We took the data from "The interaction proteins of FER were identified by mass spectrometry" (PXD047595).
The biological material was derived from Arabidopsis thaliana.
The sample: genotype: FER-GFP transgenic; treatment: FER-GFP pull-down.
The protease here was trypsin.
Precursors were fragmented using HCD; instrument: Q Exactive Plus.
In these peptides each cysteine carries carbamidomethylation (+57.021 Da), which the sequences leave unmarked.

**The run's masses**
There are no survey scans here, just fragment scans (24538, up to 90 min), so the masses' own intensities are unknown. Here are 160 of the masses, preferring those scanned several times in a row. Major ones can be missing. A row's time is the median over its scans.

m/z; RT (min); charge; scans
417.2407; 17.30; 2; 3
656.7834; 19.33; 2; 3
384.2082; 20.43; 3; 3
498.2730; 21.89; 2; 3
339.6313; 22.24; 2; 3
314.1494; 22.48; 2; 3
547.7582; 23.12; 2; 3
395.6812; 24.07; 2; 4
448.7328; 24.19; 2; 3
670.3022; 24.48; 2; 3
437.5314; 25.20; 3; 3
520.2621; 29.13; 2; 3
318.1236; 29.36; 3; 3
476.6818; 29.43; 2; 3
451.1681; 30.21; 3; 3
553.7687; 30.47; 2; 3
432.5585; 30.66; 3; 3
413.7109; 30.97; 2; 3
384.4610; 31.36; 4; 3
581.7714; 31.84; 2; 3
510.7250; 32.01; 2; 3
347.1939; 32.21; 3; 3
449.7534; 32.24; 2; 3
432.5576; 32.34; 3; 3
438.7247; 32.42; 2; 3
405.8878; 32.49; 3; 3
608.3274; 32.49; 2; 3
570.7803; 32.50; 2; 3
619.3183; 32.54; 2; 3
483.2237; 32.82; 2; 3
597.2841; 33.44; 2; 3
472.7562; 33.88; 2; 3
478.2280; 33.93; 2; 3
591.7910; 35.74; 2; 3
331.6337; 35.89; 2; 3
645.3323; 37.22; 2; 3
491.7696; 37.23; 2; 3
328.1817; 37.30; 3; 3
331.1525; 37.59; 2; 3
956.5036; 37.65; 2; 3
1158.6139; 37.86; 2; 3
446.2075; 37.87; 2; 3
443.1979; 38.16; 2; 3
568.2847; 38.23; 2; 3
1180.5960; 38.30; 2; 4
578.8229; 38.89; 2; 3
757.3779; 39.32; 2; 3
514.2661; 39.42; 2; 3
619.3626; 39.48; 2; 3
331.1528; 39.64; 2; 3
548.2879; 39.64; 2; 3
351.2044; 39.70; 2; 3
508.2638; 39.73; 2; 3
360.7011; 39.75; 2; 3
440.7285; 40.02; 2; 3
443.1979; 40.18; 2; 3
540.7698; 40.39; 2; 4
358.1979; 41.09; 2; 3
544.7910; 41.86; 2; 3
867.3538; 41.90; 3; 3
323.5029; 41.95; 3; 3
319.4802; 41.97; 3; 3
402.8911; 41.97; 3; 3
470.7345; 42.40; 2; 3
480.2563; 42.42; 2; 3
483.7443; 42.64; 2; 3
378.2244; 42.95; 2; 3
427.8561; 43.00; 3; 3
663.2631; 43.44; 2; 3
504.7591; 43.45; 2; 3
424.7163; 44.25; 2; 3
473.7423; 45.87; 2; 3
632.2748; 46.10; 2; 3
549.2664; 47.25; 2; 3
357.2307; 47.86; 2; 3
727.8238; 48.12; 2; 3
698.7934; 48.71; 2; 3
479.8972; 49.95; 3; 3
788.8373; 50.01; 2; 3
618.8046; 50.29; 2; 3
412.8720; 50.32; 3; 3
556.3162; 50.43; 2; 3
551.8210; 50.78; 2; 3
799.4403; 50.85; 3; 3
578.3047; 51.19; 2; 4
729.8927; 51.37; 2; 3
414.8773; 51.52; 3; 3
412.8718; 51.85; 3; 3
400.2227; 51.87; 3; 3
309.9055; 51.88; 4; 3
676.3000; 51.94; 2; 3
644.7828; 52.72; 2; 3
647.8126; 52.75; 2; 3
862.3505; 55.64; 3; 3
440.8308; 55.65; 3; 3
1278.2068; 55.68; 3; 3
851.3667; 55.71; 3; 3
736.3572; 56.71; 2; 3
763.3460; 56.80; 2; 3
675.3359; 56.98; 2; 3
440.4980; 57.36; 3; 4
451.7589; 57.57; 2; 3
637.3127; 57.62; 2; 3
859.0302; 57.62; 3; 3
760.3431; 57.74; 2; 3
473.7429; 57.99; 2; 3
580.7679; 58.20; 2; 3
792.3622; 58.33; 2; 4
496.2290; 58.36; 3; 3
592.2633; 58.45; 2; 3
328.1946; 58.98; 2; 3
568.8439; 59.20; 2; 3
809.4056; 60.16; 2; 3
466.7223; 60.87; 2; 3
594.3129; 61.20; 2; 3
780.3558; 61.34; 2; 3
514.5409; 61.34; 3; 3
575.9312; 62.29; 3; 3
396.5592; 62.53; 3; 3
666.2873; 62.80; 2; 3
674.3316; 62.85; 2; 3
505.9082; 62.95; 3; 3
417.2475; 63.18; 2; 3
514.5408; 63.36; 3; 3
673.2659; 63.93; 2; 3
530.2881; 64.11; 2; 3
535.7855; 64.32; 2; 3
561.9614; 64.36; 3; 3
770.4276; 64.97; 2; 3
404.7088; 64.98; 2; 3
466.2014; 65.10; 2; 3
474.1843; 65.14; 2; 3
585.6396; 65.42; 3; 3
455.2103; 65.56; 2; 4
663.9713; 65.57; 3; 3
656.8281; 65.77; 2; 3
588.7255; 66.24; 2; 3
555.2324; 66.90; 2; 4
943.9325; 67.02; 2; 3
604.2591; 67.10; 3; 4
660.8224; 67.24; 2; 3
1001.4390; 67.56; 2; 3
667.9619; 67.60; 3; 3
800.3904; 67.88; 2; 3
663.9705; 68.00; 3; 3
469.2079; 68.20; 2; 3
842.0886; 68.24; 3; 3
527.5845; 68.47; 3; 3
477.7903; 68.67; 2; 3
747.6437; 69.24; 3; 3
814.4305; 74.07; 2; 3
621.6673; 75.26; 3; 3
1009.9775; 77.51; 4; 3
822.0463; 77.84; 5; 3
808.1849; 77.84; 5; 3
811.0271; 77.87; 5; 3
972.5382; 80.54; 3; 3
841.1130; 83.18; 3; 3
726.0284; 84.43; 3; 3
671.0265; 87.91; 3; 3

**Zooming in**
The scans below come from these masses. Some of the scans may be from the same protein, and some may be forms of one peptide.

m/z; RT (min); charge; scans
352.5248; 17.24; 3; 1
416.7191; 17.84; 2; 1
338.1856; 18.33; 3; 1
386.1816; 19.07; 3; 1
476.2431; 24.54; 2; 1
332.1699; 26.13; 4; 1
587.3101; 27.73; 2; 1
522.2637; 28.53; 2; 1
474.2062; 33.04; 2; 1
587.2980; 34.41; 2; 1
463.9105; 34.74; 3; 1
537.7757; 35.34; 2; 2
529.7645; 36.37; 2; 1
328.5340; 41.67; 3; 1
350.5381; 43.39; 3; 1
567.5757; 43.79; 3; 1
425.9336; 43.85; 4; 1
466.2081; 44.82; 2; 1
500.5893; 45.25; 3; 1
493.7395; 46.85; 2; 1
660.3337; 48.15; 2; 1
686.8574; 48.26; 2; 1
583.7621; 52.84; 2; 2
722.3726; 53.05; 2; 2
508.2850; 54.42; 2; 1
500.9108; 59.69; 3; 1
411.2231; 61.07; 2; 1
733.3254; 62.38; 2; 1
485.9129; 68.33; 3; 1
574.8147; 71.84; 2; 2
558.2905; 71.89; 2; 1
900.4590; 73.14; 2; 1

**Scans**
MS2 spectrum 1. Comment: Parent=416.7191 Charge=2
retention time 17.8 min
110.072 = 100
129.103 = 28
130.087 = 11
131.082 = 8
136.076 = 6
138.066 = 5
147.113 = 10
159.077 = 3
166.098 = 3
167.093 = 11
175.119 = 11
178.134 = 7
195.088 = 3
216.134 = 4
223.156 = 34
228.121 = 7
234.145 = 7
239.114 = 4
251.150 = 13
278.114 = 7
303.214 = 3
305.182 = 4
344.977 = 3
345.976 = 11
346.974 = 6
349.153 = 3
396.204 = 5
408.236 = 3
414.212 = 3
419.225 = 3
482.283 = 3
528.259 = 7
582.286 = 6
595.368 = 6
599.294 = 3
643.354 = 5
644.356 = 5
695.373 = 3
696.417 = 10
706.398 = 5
Fragment assignments:
110.072: immonium H
129.103: y_1-H2O
130.087: y_1-NH3
131.082: internal AS-CO
136.076: immonium Y
147.113: y_1
159.077: internal AS
216.134: y_2-H2O
223.156: a_2
234.145: y_2
251.150: b_2
278.114: internal YN
305.182: y_3
349.153: internal YNA
396.204: b_3-H2O
414.212: b_3
419.225: y_4
528.259: b_4
582.286: y_5
599.294: b_5
695.373: y_6
Candidates:
1. HIYNASK: 0.99

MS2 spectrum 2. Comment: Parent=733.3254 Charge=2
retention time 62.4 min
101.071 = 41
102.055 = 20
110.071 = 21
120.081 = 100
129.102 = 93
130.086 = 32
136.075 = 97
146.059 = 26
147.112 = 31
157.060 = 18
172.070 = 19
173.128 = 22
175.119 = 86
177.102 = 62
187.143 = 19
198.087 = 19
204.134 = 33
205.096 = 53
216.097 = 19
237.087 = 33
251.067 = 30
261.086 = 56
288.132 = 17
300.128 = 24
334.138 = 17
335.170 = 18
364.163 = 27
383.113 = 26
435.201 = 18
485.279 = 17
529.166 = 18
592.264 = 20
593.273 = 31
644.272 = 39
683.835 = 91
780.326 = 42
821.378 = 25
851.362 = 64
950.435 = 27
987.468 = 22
Fragment assignments: none made
Candidates: no reliable match

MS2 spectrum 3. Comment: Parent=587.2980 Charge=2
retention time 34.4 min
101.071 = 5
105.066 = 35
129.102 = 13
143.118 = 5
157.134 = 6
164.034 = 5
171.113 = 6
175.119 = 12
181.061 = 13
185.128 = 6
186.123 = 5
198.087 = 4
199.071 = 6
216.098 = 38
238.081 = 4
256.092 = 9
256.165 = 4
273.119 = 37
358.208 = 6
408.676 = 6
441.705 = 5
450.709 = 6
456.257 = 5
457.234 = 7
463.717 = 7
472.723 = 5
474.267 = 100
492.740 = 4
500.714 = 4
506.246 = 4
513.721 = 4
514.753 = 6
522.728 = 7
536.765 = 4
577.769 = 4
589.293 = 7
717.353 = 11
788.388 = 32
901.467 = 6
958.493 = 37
Fragment assignments:
101.071: immonium Q
143.118: internal GL-CO
157.134: internal LA-CO
171.113: internal GL
175.119: y_1
185.128: internal LA
198.087: b_2-H2O
199.071: b_2-NH3
216.098: b_2
256.092: b_3-NH3
273.119: b_3
456.257: y_4-H2O
474.267: y_4
589.293: y_5
717.353: y_6
788.388: y_7
901.467: y_8
958.493: y_9
Candidates:
1. SQGLAQDPTTR: 0.99

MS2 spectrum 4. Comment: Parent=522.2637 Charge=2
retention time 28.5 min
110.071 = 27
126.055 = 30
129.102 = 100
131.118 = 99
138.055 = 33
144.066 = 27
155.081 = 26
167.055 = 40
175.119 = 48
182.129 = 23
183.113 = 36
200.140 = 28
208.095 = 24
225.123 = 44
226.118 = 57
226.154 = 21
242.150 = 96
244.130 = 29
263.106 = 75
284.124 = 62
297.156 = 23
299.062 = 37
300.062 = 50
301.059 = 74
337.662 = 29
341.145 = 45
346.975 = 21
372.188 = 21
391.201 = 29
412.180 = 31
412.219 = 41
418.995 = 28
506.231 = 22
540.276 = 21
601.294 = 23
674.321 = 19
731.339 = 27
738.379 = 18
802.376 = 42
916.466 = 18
Fragment assignments:
225.123: b_2-NH3
226.118: internal AGP
242.150: b_2
263.106: y_2
284.124: internal PAD
297.156: internal AGPA
337.662: y_6++
341.145: internal GPAD
391.201: y_3
412.219: internal PADK
506.231: y_4
674.321: y_6
731.339: y_7
738.379: y_8-CH4SO
802.376: y_8
Candidates:
1. IQAGPADKPM(+15.99): 0.98

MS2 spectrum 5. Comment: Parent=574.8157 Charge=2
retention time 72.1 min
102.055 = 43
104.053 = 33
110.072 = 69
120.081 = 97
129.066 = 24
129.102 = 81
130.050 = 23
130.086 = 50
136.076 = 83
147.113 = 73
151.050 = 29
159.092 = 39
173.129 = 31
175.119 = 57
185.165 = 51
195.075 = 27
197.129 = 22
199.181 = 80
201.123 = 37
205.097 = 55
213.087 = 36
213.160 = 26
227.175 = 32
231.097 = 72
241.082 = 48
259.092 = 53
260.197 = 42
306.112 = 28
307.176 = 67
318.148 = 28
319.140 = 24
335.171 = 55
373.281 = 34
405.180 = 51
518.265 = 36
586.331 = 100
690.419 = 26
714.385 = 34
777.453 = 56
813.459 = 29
Fragment assignments:
102.055: a_1
104.053: immonium M
129.102: y_1-H2O
130.086: y_1-NH3
147.113: y_1
231.097: a_2
241.082: b_2-H2O
259.092: b_2
260.197: y_2
306.112: internal SSM
318.148: internal SMV
373.281: y_3
405.180: internal SSMV
690.419: y_6
777.453: y_7
Candidates:
1. EEISSMVLIK: 0.99

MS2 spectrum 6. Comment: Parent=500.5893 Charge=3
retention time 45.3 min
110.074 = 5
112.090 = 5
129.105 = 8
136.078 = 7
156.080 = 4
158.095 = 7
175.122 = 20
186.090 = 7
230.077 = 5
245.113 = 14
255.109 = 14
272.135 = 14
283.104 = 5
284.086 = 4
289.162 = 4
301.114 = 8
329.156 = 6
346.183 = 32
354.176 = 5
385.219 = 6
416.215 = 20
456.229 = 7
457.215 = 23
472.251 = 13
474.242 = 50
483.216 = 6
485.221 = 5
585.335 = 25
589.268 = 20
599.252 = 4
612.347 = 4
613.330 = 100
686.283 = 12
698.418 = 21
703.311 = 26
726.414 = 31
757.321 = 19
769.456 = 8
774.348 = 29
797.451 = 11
Fragment assignments:
230.077: internal ND
255.109: b_2-NH3
272.135: b_2
289.162: y_2
301.114: internal AND
329.156: y_3-NH3
346.183: y_3
354.176: b_3-NH3
385.219: internal RVE
456.229: y_4-H2O
457.215: y_4-NH3
474.242: y_4
483.216: b_4-NH3
585.335: a_5
589.268: y_5
613.330: b_5
686.283: y_6-NH3
698.418: a_6
703.311: y_6
726.414: b_6
757.321: y_7-NH3
769.456: a_7
774.348: y_7
797.451: b_7
Candidates:
1. DRVEIIANDQGNR: 0.99

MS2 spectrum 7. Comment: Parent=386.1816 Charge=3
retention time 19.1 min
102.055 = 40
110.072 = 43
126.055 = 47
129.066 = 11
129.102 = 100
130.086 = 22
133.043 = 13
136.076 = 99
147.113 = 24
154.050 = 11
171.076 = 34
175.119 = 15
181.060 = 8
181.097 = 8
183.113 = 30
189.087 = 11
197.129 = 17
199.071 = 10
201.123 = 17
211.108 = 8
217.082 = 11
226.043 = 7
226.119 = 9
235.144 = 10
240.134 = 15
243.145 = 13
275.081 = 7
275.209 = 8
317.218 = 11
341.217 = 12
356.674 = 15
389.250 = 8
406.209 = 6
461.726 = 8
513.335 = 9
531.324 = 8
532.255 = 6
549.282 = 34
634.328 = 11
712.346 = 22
Fragment assignments:
102.055: a_1
129.102: y_1-H2O
130.086: y_1-NH3
133.043: immonium C(cam)
136.076: immonium Y
147.113: y_1
189.087: a_2
199.071: b_2-H2O
217.082: b_2
243.145: internal NK
275.081: internal CN
275.209: y_2
356.674: y_5++
389.250: y_3
406.209: y_6++
461.726: y_7-H2O++
532.255: y_4-NH3
549.282: y_4
712.346: y_5
Candidates:
1. ESEVYCNKK: 0.99

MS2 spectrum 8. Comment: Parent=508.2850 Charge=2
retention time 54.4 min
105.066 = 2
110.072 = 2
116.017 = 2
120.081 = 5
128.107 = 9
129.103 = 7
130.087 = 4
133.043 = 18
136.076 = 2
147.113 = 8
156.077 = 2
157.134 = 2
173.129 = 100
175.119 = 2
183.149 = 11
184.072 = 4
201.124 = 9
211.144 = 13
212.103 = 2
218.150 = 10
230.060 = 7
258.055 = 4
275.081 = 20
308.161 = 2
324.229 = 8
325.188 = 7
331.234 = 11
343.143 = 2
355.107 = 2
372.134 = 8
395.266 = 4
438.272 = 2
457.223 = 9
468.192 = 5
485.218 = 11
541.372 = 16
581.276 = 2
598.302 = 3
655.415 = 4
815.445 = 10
Fragment assignments:
129.103: y_1-H2O
130.087: y_1-NH3
133.043: immonium C(cam)
147.113: y_1
173.129: a_2
183.149: internal PI-CO
201.124: b_2
211.144: internal PI
212.103: internal NP
218.150: y_2
275.081: internal CN
324.229: internal PII
325.188: internal NPI
331.234: y_3
343.143: b_3-H2O
372.134: internal CNP
395.266: internal PIIA
438.272: internal NPII
485.218: internal ICNP
541.372: y_5
655.415: y_6
815.445: y_7
Candidates:
1. SICNPIIAK: 0.99

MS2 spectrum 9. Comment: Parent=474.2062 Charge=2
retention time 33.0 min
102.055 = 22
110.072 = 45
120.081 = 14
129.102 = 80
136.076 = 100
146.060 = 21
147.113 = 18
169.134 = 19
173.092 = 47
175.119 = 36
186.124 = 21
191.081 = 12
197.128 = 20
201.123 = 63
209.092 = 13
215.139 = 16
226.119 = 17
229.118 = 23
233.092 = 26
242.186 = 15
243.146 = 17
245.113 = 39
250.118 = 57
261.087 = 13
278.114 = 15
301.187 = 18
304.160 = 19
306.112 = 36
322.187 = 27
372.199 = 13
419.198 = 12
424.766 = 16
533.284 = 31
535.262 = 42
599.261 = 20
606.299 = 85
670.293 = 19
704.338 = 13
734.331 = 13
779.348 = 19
Fragment assignments:
136.076: immonium Y
175.119: y_1
250.118: a_2
261.087: b_2-NH3
278.114: b_2
372.199: y_3-CH4SO
535.262: y_4-CH4SO
599.261: y_4
606.299: y_5-CH4SO
670.293: y_5
Candidates:
1. NYAYNM(+15.99)R: 0.55

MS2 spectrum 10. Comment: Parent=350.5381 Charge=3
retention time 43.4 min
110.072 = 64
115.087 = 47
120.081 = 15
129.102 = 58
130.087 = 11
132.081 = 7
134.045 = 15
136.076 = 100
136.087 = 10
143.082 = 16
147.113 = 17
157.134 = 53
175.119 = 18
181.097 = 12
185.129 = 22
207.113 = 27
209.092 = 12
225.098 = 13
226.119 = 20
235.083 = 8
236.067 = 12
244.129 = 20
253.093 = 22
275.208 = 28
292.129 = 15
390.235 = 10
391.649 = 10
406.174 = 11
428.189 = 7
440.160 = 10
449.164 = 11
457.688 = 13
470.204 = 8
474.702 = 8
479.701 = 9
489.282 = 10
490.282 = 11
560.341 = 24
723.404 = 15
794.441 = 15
Fragment assignments:
115.087: a_2
129.102: y_1-H2O
130.087: y_1-NH3
136.076: immonium Y
143.082: b_2
147.113: y_1
275.208: y_2
292.129: internal AYG
390.235: y_3
560.341: y_5
723.404: y_6
794.441: y_7
Candidates:
1. AAIAYGLDKK: 0.99

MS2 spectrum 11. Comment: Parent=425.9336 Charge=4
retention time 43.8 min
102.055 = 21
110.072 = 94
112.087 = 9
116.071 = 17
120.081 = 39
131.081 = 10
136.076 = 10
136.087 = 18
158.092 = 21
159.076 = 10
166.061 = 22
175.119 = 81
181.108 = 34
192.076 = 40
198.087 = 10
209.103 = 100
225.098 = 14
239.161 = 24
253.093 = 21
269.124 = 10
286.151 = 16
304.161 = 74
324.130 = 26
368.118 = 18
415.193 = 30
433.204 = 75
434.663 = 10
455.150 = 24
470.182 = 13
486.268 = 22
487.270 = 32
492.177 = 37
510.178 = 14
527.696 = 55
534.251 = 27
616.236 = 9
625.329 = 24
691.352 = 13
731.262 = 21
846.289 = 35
Fragment assignments:
102.055: immonium E
110.072: immonium H
112.087: immonium R-NH3
120.081: immonium F
158.092: y_1-NH3
175.119: y_1
181.108: a_2
209.103: b_2
225.098: internal SH
253.093: internal HD
286.151: y_2-H2O
304.161: y_2
324.130: b_3
368.118: internal HDD
415.193: y_3-H2O
433.204: y_3
455.150: internal SHDD
470.182: b_8++
527.696: b_9++
534.251: y_4
Candidates:
1. AHDFESHDDITEER: 0.99

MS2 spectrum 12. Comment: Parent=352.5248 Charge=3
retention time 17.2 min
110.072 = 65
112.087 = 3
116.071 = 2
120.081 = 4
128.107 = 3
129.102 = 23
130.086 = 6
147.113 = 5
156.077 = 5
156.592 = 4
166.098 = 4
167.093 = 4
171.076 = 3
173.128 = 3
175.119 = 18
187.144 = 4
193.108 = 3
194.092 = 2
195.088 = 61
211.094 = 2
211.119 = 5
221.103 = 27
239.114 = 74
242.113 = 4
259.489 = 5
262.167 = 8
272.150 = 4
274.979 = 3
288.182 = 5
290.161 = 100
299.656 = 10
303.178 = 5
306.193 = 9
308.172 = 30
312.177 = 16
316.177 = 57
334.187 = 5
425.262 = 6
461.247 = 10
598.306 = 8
Fragment assignments:
110.072: immonium H
112.087: immonium R-NH3
173.128: a_2
175.119: y_1
299.656: y_5++
303.178: y_2
461.247: y_4
598.306: y_5
Candidates:
1. VTSAVHGTQR: 0.90

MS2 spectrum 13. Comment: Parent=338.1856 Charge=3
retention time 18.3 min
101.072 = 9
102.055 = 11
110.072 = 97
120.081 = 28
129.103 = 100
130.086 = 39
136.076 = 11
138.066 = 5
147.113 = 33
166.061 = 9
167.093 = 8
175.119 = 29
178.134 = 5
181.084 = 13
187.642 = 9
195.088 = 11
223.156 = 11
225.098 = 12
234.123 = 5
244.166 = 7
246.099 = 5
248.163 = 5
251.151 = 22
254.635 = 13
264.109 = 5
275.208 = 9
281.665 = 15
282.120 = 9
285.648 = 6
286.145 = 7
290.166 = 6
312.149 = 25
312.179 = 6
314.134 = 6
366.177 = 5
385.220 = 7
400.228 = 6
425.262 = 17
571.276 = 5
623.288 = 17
Fragment assignments:
102.055: immonium E
110.072: immonium H
129.103: y_1-H2O
130.086: y_1-NH3
147.113: y_1
187.642: y_3++
264.109: b_3-H2O
275.208: y_2
282.120: b_3
290.166: y_7+++
366.177: internal HLD
Candidates:
1. GSHLDEVKK: 0.80

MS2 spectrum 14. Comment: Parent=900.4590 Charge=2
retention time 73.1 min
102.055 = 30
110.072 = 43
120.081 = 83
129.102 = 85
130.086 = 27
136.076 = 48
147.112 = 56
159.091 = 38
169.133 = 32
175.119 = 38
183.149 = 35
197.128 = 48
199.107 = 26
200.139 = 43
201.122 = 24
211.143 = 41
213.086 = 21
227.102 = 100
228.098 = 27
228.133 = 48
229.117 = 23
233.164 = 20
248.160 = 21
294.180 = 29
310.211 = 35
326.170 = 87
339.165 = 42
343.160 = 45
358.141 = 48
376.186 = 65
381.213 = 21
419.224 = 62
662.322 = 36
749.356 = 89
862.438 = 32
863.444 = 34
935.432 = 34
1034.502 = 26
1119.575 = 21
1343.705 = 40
Fragment assignments:
102.055: immonium E
129.102: y_1-H2O
130.086: y_1-NH3
147.112: y_1
169.133: a_2
197.128: b_2
310.211: internal PLV
326.170: b_3
358.141: internal PEM
935.432: y_9
1034.502: y_10
1343.705: y_13
Candidates:
1. VPEMPLVVSDSAEAVEK: 0.90

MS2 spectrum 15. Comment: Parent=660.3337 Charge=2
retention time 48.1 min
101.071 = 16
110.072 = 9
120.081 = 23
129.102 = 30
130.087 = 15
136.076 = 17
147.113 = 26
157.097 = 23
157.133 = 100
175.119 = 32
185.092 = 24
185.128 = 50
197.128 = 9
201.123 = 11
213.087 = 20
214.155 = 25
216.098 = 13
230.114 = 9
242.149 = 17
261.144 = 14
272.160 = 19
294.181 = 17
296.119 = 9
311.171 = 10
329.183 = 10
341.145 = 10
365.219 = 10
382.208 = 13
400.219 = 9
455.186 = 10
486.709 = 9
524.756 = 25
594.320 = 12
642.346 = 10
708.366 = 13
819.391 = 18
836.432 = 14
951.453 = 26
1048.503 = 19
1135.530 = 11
Fragment assignments:
101.071: immonium Q
120.081: immonium F
129.102: y_1-H2O
130.087: y_1-NH3
147.113: y_1
157.097: internal SP-CO
157.133: a_2
185.092: internal SP
185.128: b_2
201.123: internal IS
213.087: internal PD
216.098: internal NT
230.114: internal TQ
272.160: b_3
294.181: y_2
341.145: internal PDQ
365.219: y_3
455.186: internal PDQN
524.756: y_9++
594.320: y_5
708.366: y_6
836.432: y_7
951.453: y_8
1048.503: y_9
1135.530: y_10
Candidates:
1. AISPDQNTQAFK: 0.99

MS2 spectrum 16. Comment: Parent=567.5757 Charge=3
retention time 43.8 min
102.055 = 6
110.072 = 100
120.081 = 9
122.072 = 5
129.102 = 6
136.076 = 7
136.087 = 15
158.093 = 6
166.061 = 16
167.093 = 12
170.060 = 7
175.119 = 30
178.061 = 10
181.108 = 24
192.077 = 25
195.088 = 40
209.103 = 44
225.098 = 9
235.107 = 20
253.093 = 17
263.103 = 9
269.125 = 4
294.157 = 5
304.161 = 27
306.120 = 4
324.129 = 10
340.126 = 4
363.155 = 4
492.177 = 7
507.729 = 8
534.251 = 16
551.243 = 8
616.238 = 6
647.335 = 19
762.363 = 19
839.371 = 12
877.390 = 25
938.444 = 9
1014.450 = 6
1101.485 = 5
The same neutral mass as scan 11, at another charge and at about the same time. The peaks in common include that scan's b_2, b_3, y_1, y_2 and y_4.
Fragment assignments:
102.055: immonium E
110.072: immonium H
120.081: immonium F
158.093: y_1-NH3
175.119: y_1
181.108: a_2
209.103: b_2
225.098: internal SH
235.107: internal DF-CO
253.093: internal HD
263.103: internal DF
304.161: y_2
306.120: b_3-H2O
324.129: b_3
340.126: internal SHD
507.729: y_8++
534.251: y_4
551.243: y_9++
647.335: y_5
762.363: y_6
877.390: y_7
1014.450: y_8
1101.485: y_9
Candidates:
1. AHDFESHDDITEER: 0.99

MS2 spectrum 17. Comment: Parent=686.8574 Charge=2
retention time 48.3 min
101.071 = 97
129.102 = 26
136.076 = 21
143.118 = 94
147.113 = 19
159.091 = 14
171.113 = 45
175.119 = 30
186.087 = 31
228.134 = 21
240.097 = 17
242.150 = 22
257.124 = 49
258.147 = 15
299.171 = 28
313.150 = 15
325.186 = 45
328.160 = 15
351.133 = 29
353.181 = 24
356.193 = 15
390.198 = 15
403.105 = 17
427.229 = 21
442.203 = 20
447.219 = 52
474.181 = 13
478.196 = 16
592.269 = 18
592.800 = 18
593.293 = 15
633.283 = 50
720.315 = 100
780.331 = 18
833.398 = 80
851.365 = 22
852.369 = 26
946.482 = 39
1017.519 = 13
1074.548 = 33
Fragment assignments:
101.071: immonium Q
129.102: y_1-H2O
143.118: a_2
147.113: y_1
171.113: b_2
186.087: internal QG
228.134: internal VQ
242.150: internal GAI
257.124: internal QGA
258.147: y_2-H2O
299.171: b_3
356.193: b_4
390.198: y_3
427.229: b_5
447.219: y_4
592.800: y_12-H2O++
593.293: y_12-NH3++
633.283: y_6
720.315: y_7
833.398: y_8
946.482: y_9
1017.519: y_10
1074.548: y_11
Candidates:
1. AVQGAILSGEGNEK: 0.99

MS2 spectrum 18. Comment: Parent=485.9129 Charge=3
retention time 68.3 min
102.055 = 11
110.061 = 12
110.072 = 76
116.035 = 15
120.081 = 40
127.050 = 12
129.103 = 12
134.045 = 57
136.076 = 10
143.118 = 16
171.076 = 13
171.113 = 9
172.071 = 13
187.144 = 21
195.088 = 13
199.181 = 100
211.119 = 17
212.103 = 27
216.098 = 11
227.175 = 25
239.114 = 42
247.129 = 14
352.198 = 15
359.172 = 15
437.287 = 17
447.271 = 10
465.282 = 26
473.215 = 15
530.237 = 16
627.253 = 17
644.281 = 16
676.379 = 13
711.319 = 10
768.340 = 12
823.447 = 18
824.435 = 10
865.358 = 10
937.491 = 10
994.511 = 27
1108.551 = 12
Fragment assignments:
110.072: immonium H
116.035: y_1-H2O
120.081: immonium F
134.045: y_1
172.071: internal NG
199.181: a_2
211.119: internal TH-CO
212.103: internal PN
216.098: internal NT
227.175: b_2
239.114: internal TH
247.129: y_2
352.198: internal ITH
359.172: internal PNF
437.287: a_4
447.271: b_4-H2O
465.282: b_4
473.215: internal PNFN
530.237: internal PNFNG
644.281: internal PNFNGN
676.379: b_6
823.447: b_7
937.491: b_8
994.511: b_9
1108.551: b_10
Candidates:
1. IITHPNFNGNTLD: 0.99

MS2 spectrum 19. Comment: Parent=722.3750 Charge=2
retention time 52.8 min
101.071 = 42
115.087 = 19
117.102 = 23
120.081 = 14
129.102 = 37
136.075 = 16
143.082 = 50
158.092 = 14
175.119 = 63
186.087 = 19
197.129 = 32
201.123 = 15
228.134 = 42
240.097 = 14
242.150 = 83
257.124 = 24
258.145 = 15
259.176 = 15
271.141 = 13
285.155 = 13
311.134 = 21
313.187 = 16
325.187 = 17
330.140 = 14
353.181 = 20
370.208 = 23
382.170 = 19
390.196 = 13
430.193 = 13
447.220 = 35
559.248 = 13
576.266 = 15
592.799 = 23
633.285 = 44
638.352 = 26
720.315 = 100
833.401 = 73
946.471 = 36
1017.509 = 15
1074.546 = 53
Compared with scan 17, this peptide measures about 71.04 Da heavier. Recurring here: that scan's y_3, y_4, y_6, y_7, y_8, y_10 and y_11. Moved by the same mass: scan 17's b_2 to 242.150 (b_3 here), b_3 to 370.208 (b_4 here).
Fragment assignments:
101.071: immonium Q
115.087: a_2
129.102: y_1-H2O
143.082: b_2
158.092: internal QG-CO
186.087: internal QG
201.123: internal LS
228.134: internal VQ
242.150: b_3
257.124: internal QGA
258.145: y_2-H2O
285.155: internal VQG
353.181: b_4-NH3
370.208: b_4
390.196: y_3
430.193: y_4-NH3
447.220: y_4
576.266: y_5
592.799: y_12-H2O++
633.285: y_6
720.315: y_7
833.401: y_8
1017.509: y_10
1074.546: y_11
Candidates:
1. AAVQGAILSGEGNEK: 0.99

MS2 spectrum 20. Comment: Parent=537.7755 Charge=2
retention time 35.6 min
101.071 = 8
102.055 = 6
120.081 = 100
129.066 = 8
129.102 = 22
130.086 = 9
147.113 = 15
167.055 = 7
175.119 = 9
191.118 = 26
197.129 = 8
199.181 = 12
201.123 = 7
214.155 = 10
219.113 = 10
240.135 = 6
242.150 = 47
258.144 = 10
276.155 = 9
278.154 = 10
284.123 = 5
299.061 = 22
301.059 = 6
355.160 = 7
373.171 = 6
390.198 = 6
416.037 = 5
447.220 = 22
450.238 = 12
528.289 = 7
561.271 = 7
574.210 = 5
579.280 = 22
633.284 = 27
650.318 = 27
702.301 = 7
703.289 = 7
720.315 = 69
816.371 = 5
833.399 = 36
Relative to scan 17, the neutral mass is about 298.16 Da lighter. Recurring here: scan 17's y_1, y_3, y_4, y_6, y_7 and y_8. Moved by the same mass: scan 17's b_5 to 129.066 (b_2 here).
Fragment assignments:
101.071: a_2
102.055: immonium E
129.066: b_2
129.102: y_1-H2O
130.086: y_1-NH3
147.113: y_1
201.123: internal LS
214.155: a_3
242.150: b_3
258.144: y_2-H2O
276.155: y_2
373.171: y_3-NH3
390.198: y_3
447.220: y_4
633.284: y_6
702.301: y_7-H2O
703.289: y_7-NH3
720.315: y_7
816.371: y_8-NH3
833.399: y_8
Candidates:
1. GAILSGEGNEK: 0.99

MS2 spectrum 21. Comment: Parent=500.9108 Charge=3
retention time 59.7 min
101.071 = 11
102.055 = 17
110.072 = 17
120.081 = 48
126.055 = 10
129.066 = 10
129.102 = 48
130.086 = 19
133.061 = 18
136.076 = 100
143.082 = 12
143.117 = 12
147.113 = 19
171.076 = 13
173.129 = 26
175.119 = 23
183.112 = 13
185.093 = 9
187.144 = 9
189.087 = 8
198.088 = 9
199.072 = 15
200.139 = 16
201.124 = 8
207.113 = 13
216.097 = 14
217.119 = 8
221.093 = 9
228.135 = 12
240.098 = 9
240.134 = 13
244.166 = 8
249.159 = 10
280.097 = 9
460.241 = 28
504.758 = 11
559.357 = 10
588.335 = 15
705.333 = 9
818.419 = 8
Fragment assignments:
102.055: a_1
120.081: immonium F
129.102: y_1-H2O
130.086: y_1-NH3
136.076: immonium Y
147.113: y_1
173.129: internal SI-CO
183.112: internal SI-H2O
185.093: internal PS
189.087: a_2
199.072: b_2-H2O
201.124: internal SI
221.093: internal YG
460.241: y_4
504.758: y_9++
588.335: y_5
Candidates:
1. ESIYGSFEKPSEK: 0.80

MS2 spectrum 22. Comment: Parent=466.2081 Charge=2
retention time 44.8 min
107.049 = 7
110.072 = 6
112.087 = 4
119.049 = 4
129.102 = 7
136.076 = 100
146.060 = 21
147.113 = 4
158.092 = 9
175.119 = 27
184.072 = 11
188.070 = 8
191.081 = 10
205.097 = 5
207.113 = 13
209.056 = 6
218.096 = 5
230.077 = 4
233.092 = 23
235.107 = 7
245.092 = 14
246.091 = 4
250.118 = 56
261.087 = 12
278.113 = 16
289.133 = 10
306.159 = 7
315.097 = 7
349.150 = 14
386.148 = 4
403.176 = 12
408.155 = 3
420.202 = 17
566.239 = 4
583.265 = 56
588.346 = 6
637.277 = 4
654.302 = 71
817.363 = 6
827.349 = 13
Fragment assignments:
112.087: immonium R-NH3
136.076: immonium Y
158.092: y_1-NH3
175.119: y_1
207.113: internal YA-CO
218.096: internal NM-CO
235.107: internal YA
246.091: internal NM
250.118: a_2
261.087: b_2-NH3
278.113: b_2
289.133: y_2-NH3
306.159: y_2
349.150: b_3
403.176: y_3-NH3
420.202: y_3
566.239: y_4-NH3
583.265: y_4
637.277: y_5-NH3
654.302: y_5
817.363: y_6
Candidates:
1. NYAYNMR: 0.99

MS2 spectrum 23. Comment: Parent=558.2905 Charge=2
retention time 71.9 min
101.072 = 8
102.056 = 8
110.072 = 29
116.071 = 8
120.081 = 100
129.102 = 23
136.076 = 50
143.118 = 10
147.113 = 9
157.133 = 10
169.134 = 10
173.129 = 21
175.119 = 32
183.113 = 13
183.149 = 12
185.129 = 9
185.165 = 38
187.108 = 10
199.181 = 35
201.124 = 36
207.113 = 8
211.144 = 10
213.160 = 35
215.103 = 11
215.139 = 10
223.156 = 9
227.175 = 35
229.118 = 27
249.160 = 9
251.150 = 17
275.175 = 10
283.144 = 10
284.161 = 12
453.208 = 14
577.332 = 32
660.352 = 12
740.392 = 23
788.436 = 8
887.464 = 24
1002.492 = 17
Fragment assignments:
120.081: immonium F
136.076: immonium Y
175.119: y_1
201.124: a_2
215.139: internal TI
229.118: b_2
577.332: y_5
740.392: y_6
887.464: y_7
1002.492: y_8
Candidates:
1. IDFYSTITR: 0.99

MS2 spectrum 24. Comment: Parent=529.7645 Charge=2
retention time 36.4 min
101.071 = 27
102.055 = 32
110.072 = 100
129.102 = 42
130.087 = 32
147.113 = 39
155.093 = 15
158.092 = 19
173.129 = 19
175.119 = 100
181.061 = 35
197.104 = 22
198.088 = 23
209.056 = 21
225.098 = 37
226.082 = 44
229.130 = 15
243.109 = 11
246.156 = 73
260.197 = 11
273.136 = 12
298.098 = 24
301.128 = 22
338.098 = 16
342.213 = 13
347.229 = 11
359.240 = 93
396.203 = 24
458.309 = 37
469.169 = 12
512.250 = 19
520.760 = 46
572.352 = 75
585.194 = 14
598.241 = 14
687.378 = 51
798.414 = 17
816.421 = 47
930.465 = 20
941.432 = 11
Fragment assignments:
101.071: a_1
102.055: immonium E
158.092: y_1-NH3
175.119: y_1
225.098: b_2-H2O
226.082: b_2-NH3
229.130: y_2-NH3
243.109: b_2
246.156: y_2
342.213: y_3-NH3
359.240: y_3
458.309: y_4
469.169: b_4-H2O
520.760: precursor-H2O++
572.352: y_5
687.378: y_6
798.414: y_7-H2O
816.421: y_7
930.465: y_8
Candidates:
1. QNEDNVLAR: 0.99

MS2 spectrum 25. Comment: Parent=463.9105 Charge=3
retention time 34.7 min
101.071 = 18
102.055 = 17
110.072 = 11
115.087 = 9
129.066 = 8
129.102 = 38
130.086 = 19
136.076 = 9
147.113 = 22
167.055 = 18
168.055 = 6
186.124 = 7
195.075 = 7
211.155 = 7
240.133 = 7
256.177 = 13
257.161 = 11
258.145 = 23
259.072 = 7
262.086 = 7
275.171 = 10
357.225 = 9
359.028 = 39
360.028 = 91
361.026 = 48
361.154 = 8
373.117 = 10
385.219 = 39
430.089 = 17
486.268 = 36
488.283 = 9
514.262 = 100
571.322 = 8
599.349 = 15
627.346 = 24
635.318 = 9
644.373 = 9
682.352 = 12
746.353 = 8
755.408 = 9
Fragment assignments:
101.071: immonium Q
102.055: immonium E
129.102: y_1-H2O
130.086: y_1-NH3
147.113: y_1
256.177: b_2
257.161: y_2-H2O
258.145: y_2-NH3
275.171: y_2
357.225: a_3
361.154: internal M(+15.99)NV
385.219: b_3
486.268: a_4
488.283: y_4
514.262: b_4
571.322: y_5-CH4SO
599.349: a_5
627.346: b_5
635.318: y_5
746.353: y_6-NH3
755.408: b_6
Candidates:
1. RVEELQM(+15.99)NVQK: 0.99

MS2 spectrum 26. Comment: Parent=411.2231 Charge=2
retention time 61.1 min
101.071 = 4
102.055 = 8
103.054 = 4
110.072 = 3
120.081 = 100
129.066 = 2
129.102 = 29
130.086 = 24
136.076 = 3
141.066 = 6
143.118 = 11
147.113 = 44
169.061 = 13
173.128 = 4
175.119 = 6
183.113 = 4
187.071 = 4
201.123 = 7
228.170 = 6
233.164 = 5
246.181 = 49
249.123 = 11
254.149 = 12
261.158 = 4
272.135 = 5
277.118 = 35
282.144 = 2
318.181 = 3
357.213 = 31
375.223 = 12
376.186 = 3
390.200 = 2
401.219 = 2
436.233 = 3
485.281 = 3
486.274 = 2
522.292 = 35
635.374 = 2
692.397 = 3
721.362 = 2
Fragment assignments:
102.055: a_1
120.081: immonium F
129.102: y_1-H2O
130.086: y_1-NH3
147.113: y_1
169.061: b_2-H2O
187.071: b_2
228.170: y_2-H2O
233.164: internal IF-CO
246.181: y_2
249.123: internal FE-CO
261.158: internal IF
277.118: internal FE
282.144: b_3-H2O
318.181: internal GIF
357.213: y_3-H2O
375.223: y_3
376.186: internal FEV
390.200: internal IFE
522.292: y_4
635.374: y_5
692.397: y_6
Candidates:
1. EGIFEVK: 0.99

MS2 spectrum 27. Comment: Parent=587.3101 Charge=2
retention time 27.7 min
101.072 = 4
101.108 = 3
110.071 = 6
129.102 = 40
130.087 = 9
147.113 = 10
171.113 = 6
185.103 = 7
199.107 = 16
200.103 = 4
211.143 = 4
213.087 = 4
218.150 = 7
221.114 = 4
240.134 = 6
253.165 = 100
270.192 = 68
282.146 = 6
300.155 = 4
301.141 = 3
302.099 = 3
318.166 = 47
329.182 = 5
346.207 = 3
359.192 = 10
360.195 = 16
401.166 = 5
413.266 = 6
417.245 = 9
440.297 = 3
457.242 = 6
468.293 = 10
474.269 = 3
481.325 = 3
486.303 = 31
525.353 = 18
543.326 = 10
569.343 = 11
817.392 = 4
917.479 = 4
Fragment assignments:
101.072: immonium Q
101.108: a_1
129.102: y_1-H2O
130.087: y_1-NH3
147.113: y_1
218.150: y_2
240.134: b_2-H2O
329.182: y_3-NH3
346.207: y_3
417.245: y_4
Candidates:
1. KEVDDAVAQAK: 0.90

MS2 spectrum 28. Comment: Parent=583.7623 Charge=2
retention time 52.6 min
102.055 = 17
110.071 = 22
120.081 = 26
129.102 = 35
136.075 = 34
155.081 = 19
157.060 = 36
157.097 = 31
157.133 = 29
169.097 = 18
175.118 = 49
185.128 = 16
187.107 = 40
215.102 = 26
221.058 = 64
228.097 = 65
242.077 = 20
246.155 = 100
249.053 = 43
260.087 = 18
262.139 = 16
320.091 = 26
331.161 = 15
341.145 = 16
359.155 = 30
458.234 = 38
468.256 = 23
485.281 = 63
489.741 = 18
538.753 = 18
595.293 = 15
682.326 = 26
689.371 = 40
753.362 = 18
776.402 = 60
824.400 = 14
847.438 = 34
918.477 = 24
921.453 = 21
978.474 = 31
Fragment assignments: none made
Candidates: no reliable match

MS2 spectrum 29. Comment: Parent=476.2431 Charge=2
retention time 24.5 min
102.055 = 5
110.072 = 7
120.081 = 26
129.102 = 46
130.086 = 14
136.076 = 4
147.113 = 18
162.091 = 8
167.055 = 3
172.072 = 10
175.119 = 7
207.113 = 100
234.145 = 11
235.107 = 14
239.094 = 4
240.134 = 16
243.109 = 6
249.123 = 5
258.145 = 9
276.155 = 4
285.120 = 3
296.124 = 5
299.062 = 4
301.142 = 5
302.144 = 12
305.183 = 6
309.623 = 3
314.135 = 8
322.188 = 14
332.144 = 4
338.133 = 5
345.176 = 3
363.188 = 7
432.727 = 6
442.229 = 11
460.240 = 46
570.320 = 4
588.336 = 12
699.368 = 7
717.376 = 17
Fragment assignments:
102.055: immonium E
120.081: immonium F
129.102: y_1-H2O
130.086: y_1-NH3
147.113: y_1
207.113: a_2
235.107: b_2
258.145: y_2-H2O
276.155: y_2
296.124: internal PSE-H2O
314.135: internal PSE
345.176: y_3-H2O
363.188: y_3
432.727: y_7++
442.229: y_4-H2O
460.240: y_4
570.320: y_5-H2O
588.336: y_5
699.368: y_6-H2O
717.376: y_6
Candidates:
1. SFEKPSEK: 0.99

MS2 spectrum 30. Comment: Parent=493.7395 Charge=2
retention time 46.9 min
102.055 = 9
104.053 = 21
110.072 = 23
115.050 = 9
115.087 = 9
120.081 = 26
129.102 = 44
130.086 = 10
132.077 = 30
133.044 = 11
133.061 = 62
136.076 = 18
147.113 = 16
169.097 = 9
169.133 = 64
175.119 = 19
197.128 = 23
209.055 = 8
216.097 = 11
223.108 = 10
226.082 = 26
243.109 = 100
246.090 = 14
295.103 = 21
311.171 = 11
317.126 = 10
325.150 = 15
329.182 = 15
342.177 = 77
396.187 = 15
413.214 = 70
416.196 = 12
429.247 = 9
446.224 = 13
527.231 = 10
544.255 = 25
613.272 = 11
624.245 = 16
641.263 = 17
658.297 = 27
Fragment assignments:
104.053: immonium M
115.050: y_1-H2O
133.061: y_1
169.133: internal PV-CO
197.128: internal PV
226.082: b_2-NH3
243.109: b_2
246.090: internal MN
311.171: y_3-H2O
317.126: internal AMN
325.150: b_3-NH3
329.182: y_3
342.177: b_3
396.187: b_4-NH3
413.214: b_4
416.196: internal VAMN
527.231: b_5-NH3
544.255: b_5
658.297: b_6
Candidates:
1. NQVAMNPVN: 0.99

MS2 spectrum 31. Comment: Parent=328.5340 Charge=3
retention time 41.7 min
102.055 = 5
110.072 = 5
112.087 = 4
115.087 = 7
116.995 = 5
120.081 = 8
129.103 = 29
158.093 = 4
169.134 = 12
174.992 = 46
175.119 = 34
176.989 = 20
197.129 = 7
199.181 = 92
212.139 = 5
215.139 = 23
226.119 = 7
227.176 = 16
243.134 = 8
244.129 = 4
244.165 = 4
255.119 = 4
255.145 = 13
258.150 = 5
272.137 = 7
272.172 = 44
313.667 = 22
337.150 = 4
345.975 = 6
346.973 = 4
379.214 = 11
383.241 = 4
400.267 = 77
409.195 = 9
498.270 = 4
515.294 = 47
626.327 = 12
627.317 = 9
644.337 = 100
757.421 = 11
Fragment assignments:
102.055: immonium E
112.087: immonium R-NH3
158.093: y_1-NH3
175.119: y_1
199.181: a_2
215.139: internal IE-CO
227.176: b_2
243.134: internal IE
244.129: internal DK
255.145: y_2-NH3
258.150: y_4++
272.172: y_2
313.667: y_5-H2O++
379.214: y_6++
383.241: y_3-NH3
400.267: y_3
498.270: y_4-NH3
515.294: y_4
626.327: y_5-H2O
644.337: y_5
757.421: y_6
Candidates:
1. LLIEDKPR: 0.99

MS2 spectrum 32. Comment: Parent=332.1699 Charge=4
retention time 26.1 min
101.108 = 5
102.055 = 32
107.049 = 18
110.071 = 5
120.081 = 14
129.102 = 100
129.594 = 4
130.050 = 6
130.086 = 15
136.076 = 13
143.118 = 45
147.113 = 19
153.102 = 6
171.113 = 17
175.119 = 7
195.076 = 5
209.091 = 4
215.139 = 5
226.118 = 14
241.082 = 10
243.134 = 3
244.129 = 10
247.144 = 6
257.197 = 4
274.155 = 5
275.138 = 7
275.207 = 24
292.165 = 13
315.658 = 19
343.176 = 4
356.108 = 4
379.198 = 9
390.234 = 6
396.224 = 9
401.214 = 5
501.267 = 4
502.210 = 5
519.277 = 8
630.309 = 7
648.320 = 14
Fragment assignments:
101.108: a_1
102.055: immonium E
129.102: y_1-H2O
129.594: y_2-NH3++
130.086: y_1-NH3
136.076: immonium Y
147.113: y_1
257.197: y_2-H2O
274.155: b_2-H2O
275.138: b_2-NH3
275.207: y_2
292.165: b_2
315.658: y_5-H2O++
379.198: b_3
390.234: y_3
501.267: y_4-H2O
502.210: internal EEDK
519.277: y_4
630.309: y_5-H2O
648.320: y_5
Candidates:
1. KYSEGLEEDKK: 0.99

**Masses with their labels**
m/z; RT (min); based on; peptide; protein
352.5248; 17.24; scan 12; VTSAVHGTQR; RRP5
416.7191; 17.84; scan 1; HIYNASK; COV1 (or a close relative)
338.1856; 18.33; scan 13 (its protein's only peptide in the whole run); GSHLDEVKK (uncertain); PAL2, if the peptide is right (rests on one peptide)
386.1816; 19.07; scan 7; ESEVYCNKK; TMN2
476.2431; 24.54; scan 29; SFEKPSEK; RPL4A (or a close relative)
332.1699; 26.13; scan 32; KYSEGLEEDKK; rps3
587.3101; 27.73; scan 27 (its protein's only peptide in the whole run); KEVDDAVAQAK; IAR4 (rests on one peptide)
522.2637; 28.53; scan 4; IQAGPADKPM(+15.99); HSP70-1
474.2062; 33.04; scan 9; NYAYNM(+15.99)R (uncertain); HSP70-1 (or a close relative), if the peptide is right
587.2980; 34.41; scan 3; SQGLAQDPTTR; psaB
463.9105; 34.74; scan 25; RVEELQM(+15.99)NVQK; rps3
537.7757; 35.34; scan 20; GAILSGEGNEK; HSP70-1
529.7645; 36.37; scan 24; QNEDNVLAR; psaB
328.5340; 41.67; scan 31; LLIEDKPR; rps3
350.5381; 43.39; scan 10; AAIAYGLDKK; HSP70-1 (or a close relative)
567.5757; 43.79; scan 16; AHDFESHDDITEER; psaB
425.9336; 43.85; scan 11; AHDFESHDDITEER; psaB
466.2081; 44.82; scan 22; NYAYNMR; HSP70-1 (or a close relative)
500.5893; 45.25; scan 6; DRVEIIANDQGNR; HSP70-1 (or a close relative)
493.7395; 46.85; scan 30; NQVAMNPVN; HSP70-1 (or a close relative)
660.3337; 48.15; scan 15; AISPDQNTQAFK; COV1 (or a close relative)
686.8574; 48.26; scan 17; AVQGAILSGEGNEK; HSP70-1
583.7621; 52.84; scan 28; unassigned; -
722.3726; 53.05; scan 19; AAVQGAILSGEGNEK; HSP70-1
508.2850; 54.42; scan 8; SICNPIIAK; HSP70-1 (or a close relative)
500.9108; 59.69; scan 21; ESIYGSFEKPSEK (uncertain); RPL4A (or a close relative), if the peptide is right
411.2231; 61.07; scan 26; EGIFEVK; HSP70-1 (or a close relative)
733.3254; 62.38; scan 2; unassigned; -
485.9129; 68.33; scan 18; IITHPNFNGNTLD; Trypsin (P00761) of Sus scrofa, a contaminant
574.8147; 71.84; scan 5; EEISSMVLIK; HSP70-1 (or a close relative)
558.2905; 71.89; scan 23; IDFYSTITR; HSP70-1
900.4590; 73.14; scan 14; VPEMPLVVSDSAEAVEK; RPL4A (or a close relative)

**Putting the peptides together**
- Scans 1 and 15: 2 peptides of Protein CONTINUOUS VASCULAR RING 1 (COV1, F4IUE7). These scans cover residues 149-155 and 160-171 of its 268 residues. Each could also come from a close relative.
- Scans 3, 11, 16 and 24: 3 peptides of Photosystem I P700 chlorophyll a apoprotein A2 (psaB, P56767). These scans cover residues 9-19, 28-41 and 402-410 of its 734 residues.
- Scans 4, 5, 6, 8, 10, 17, 19, 20, 22, 23, 26 and 30: 12 peptides of Heat shock 70 kDa protein 1 (HSP70-1, P22953). These scans cover residues 27-39, 60-68, 97-106, 121-130, 183-192, 220-226, 297-305, 379-393, 550-556 and 607-615 of its 651 residues. 7 of the peptides could also come from a close relative. Scan 9 may belong here too.
- Scans 14 and 29: 2 peptides of Large ribosomal subunit protein uL4z (RPL4A, Q9SF40). These scans cover residues 152-168 and 272-279 of its 406 residues. Each could also come from a close relative. Scan 21 may belong here too.
- Scans 25, 31 and 32: 3 peptides of Small ribosomal subunit protein uS3c (rps3, P56798). These scans cover residues 28-38 and 83-101 of its 218 residues.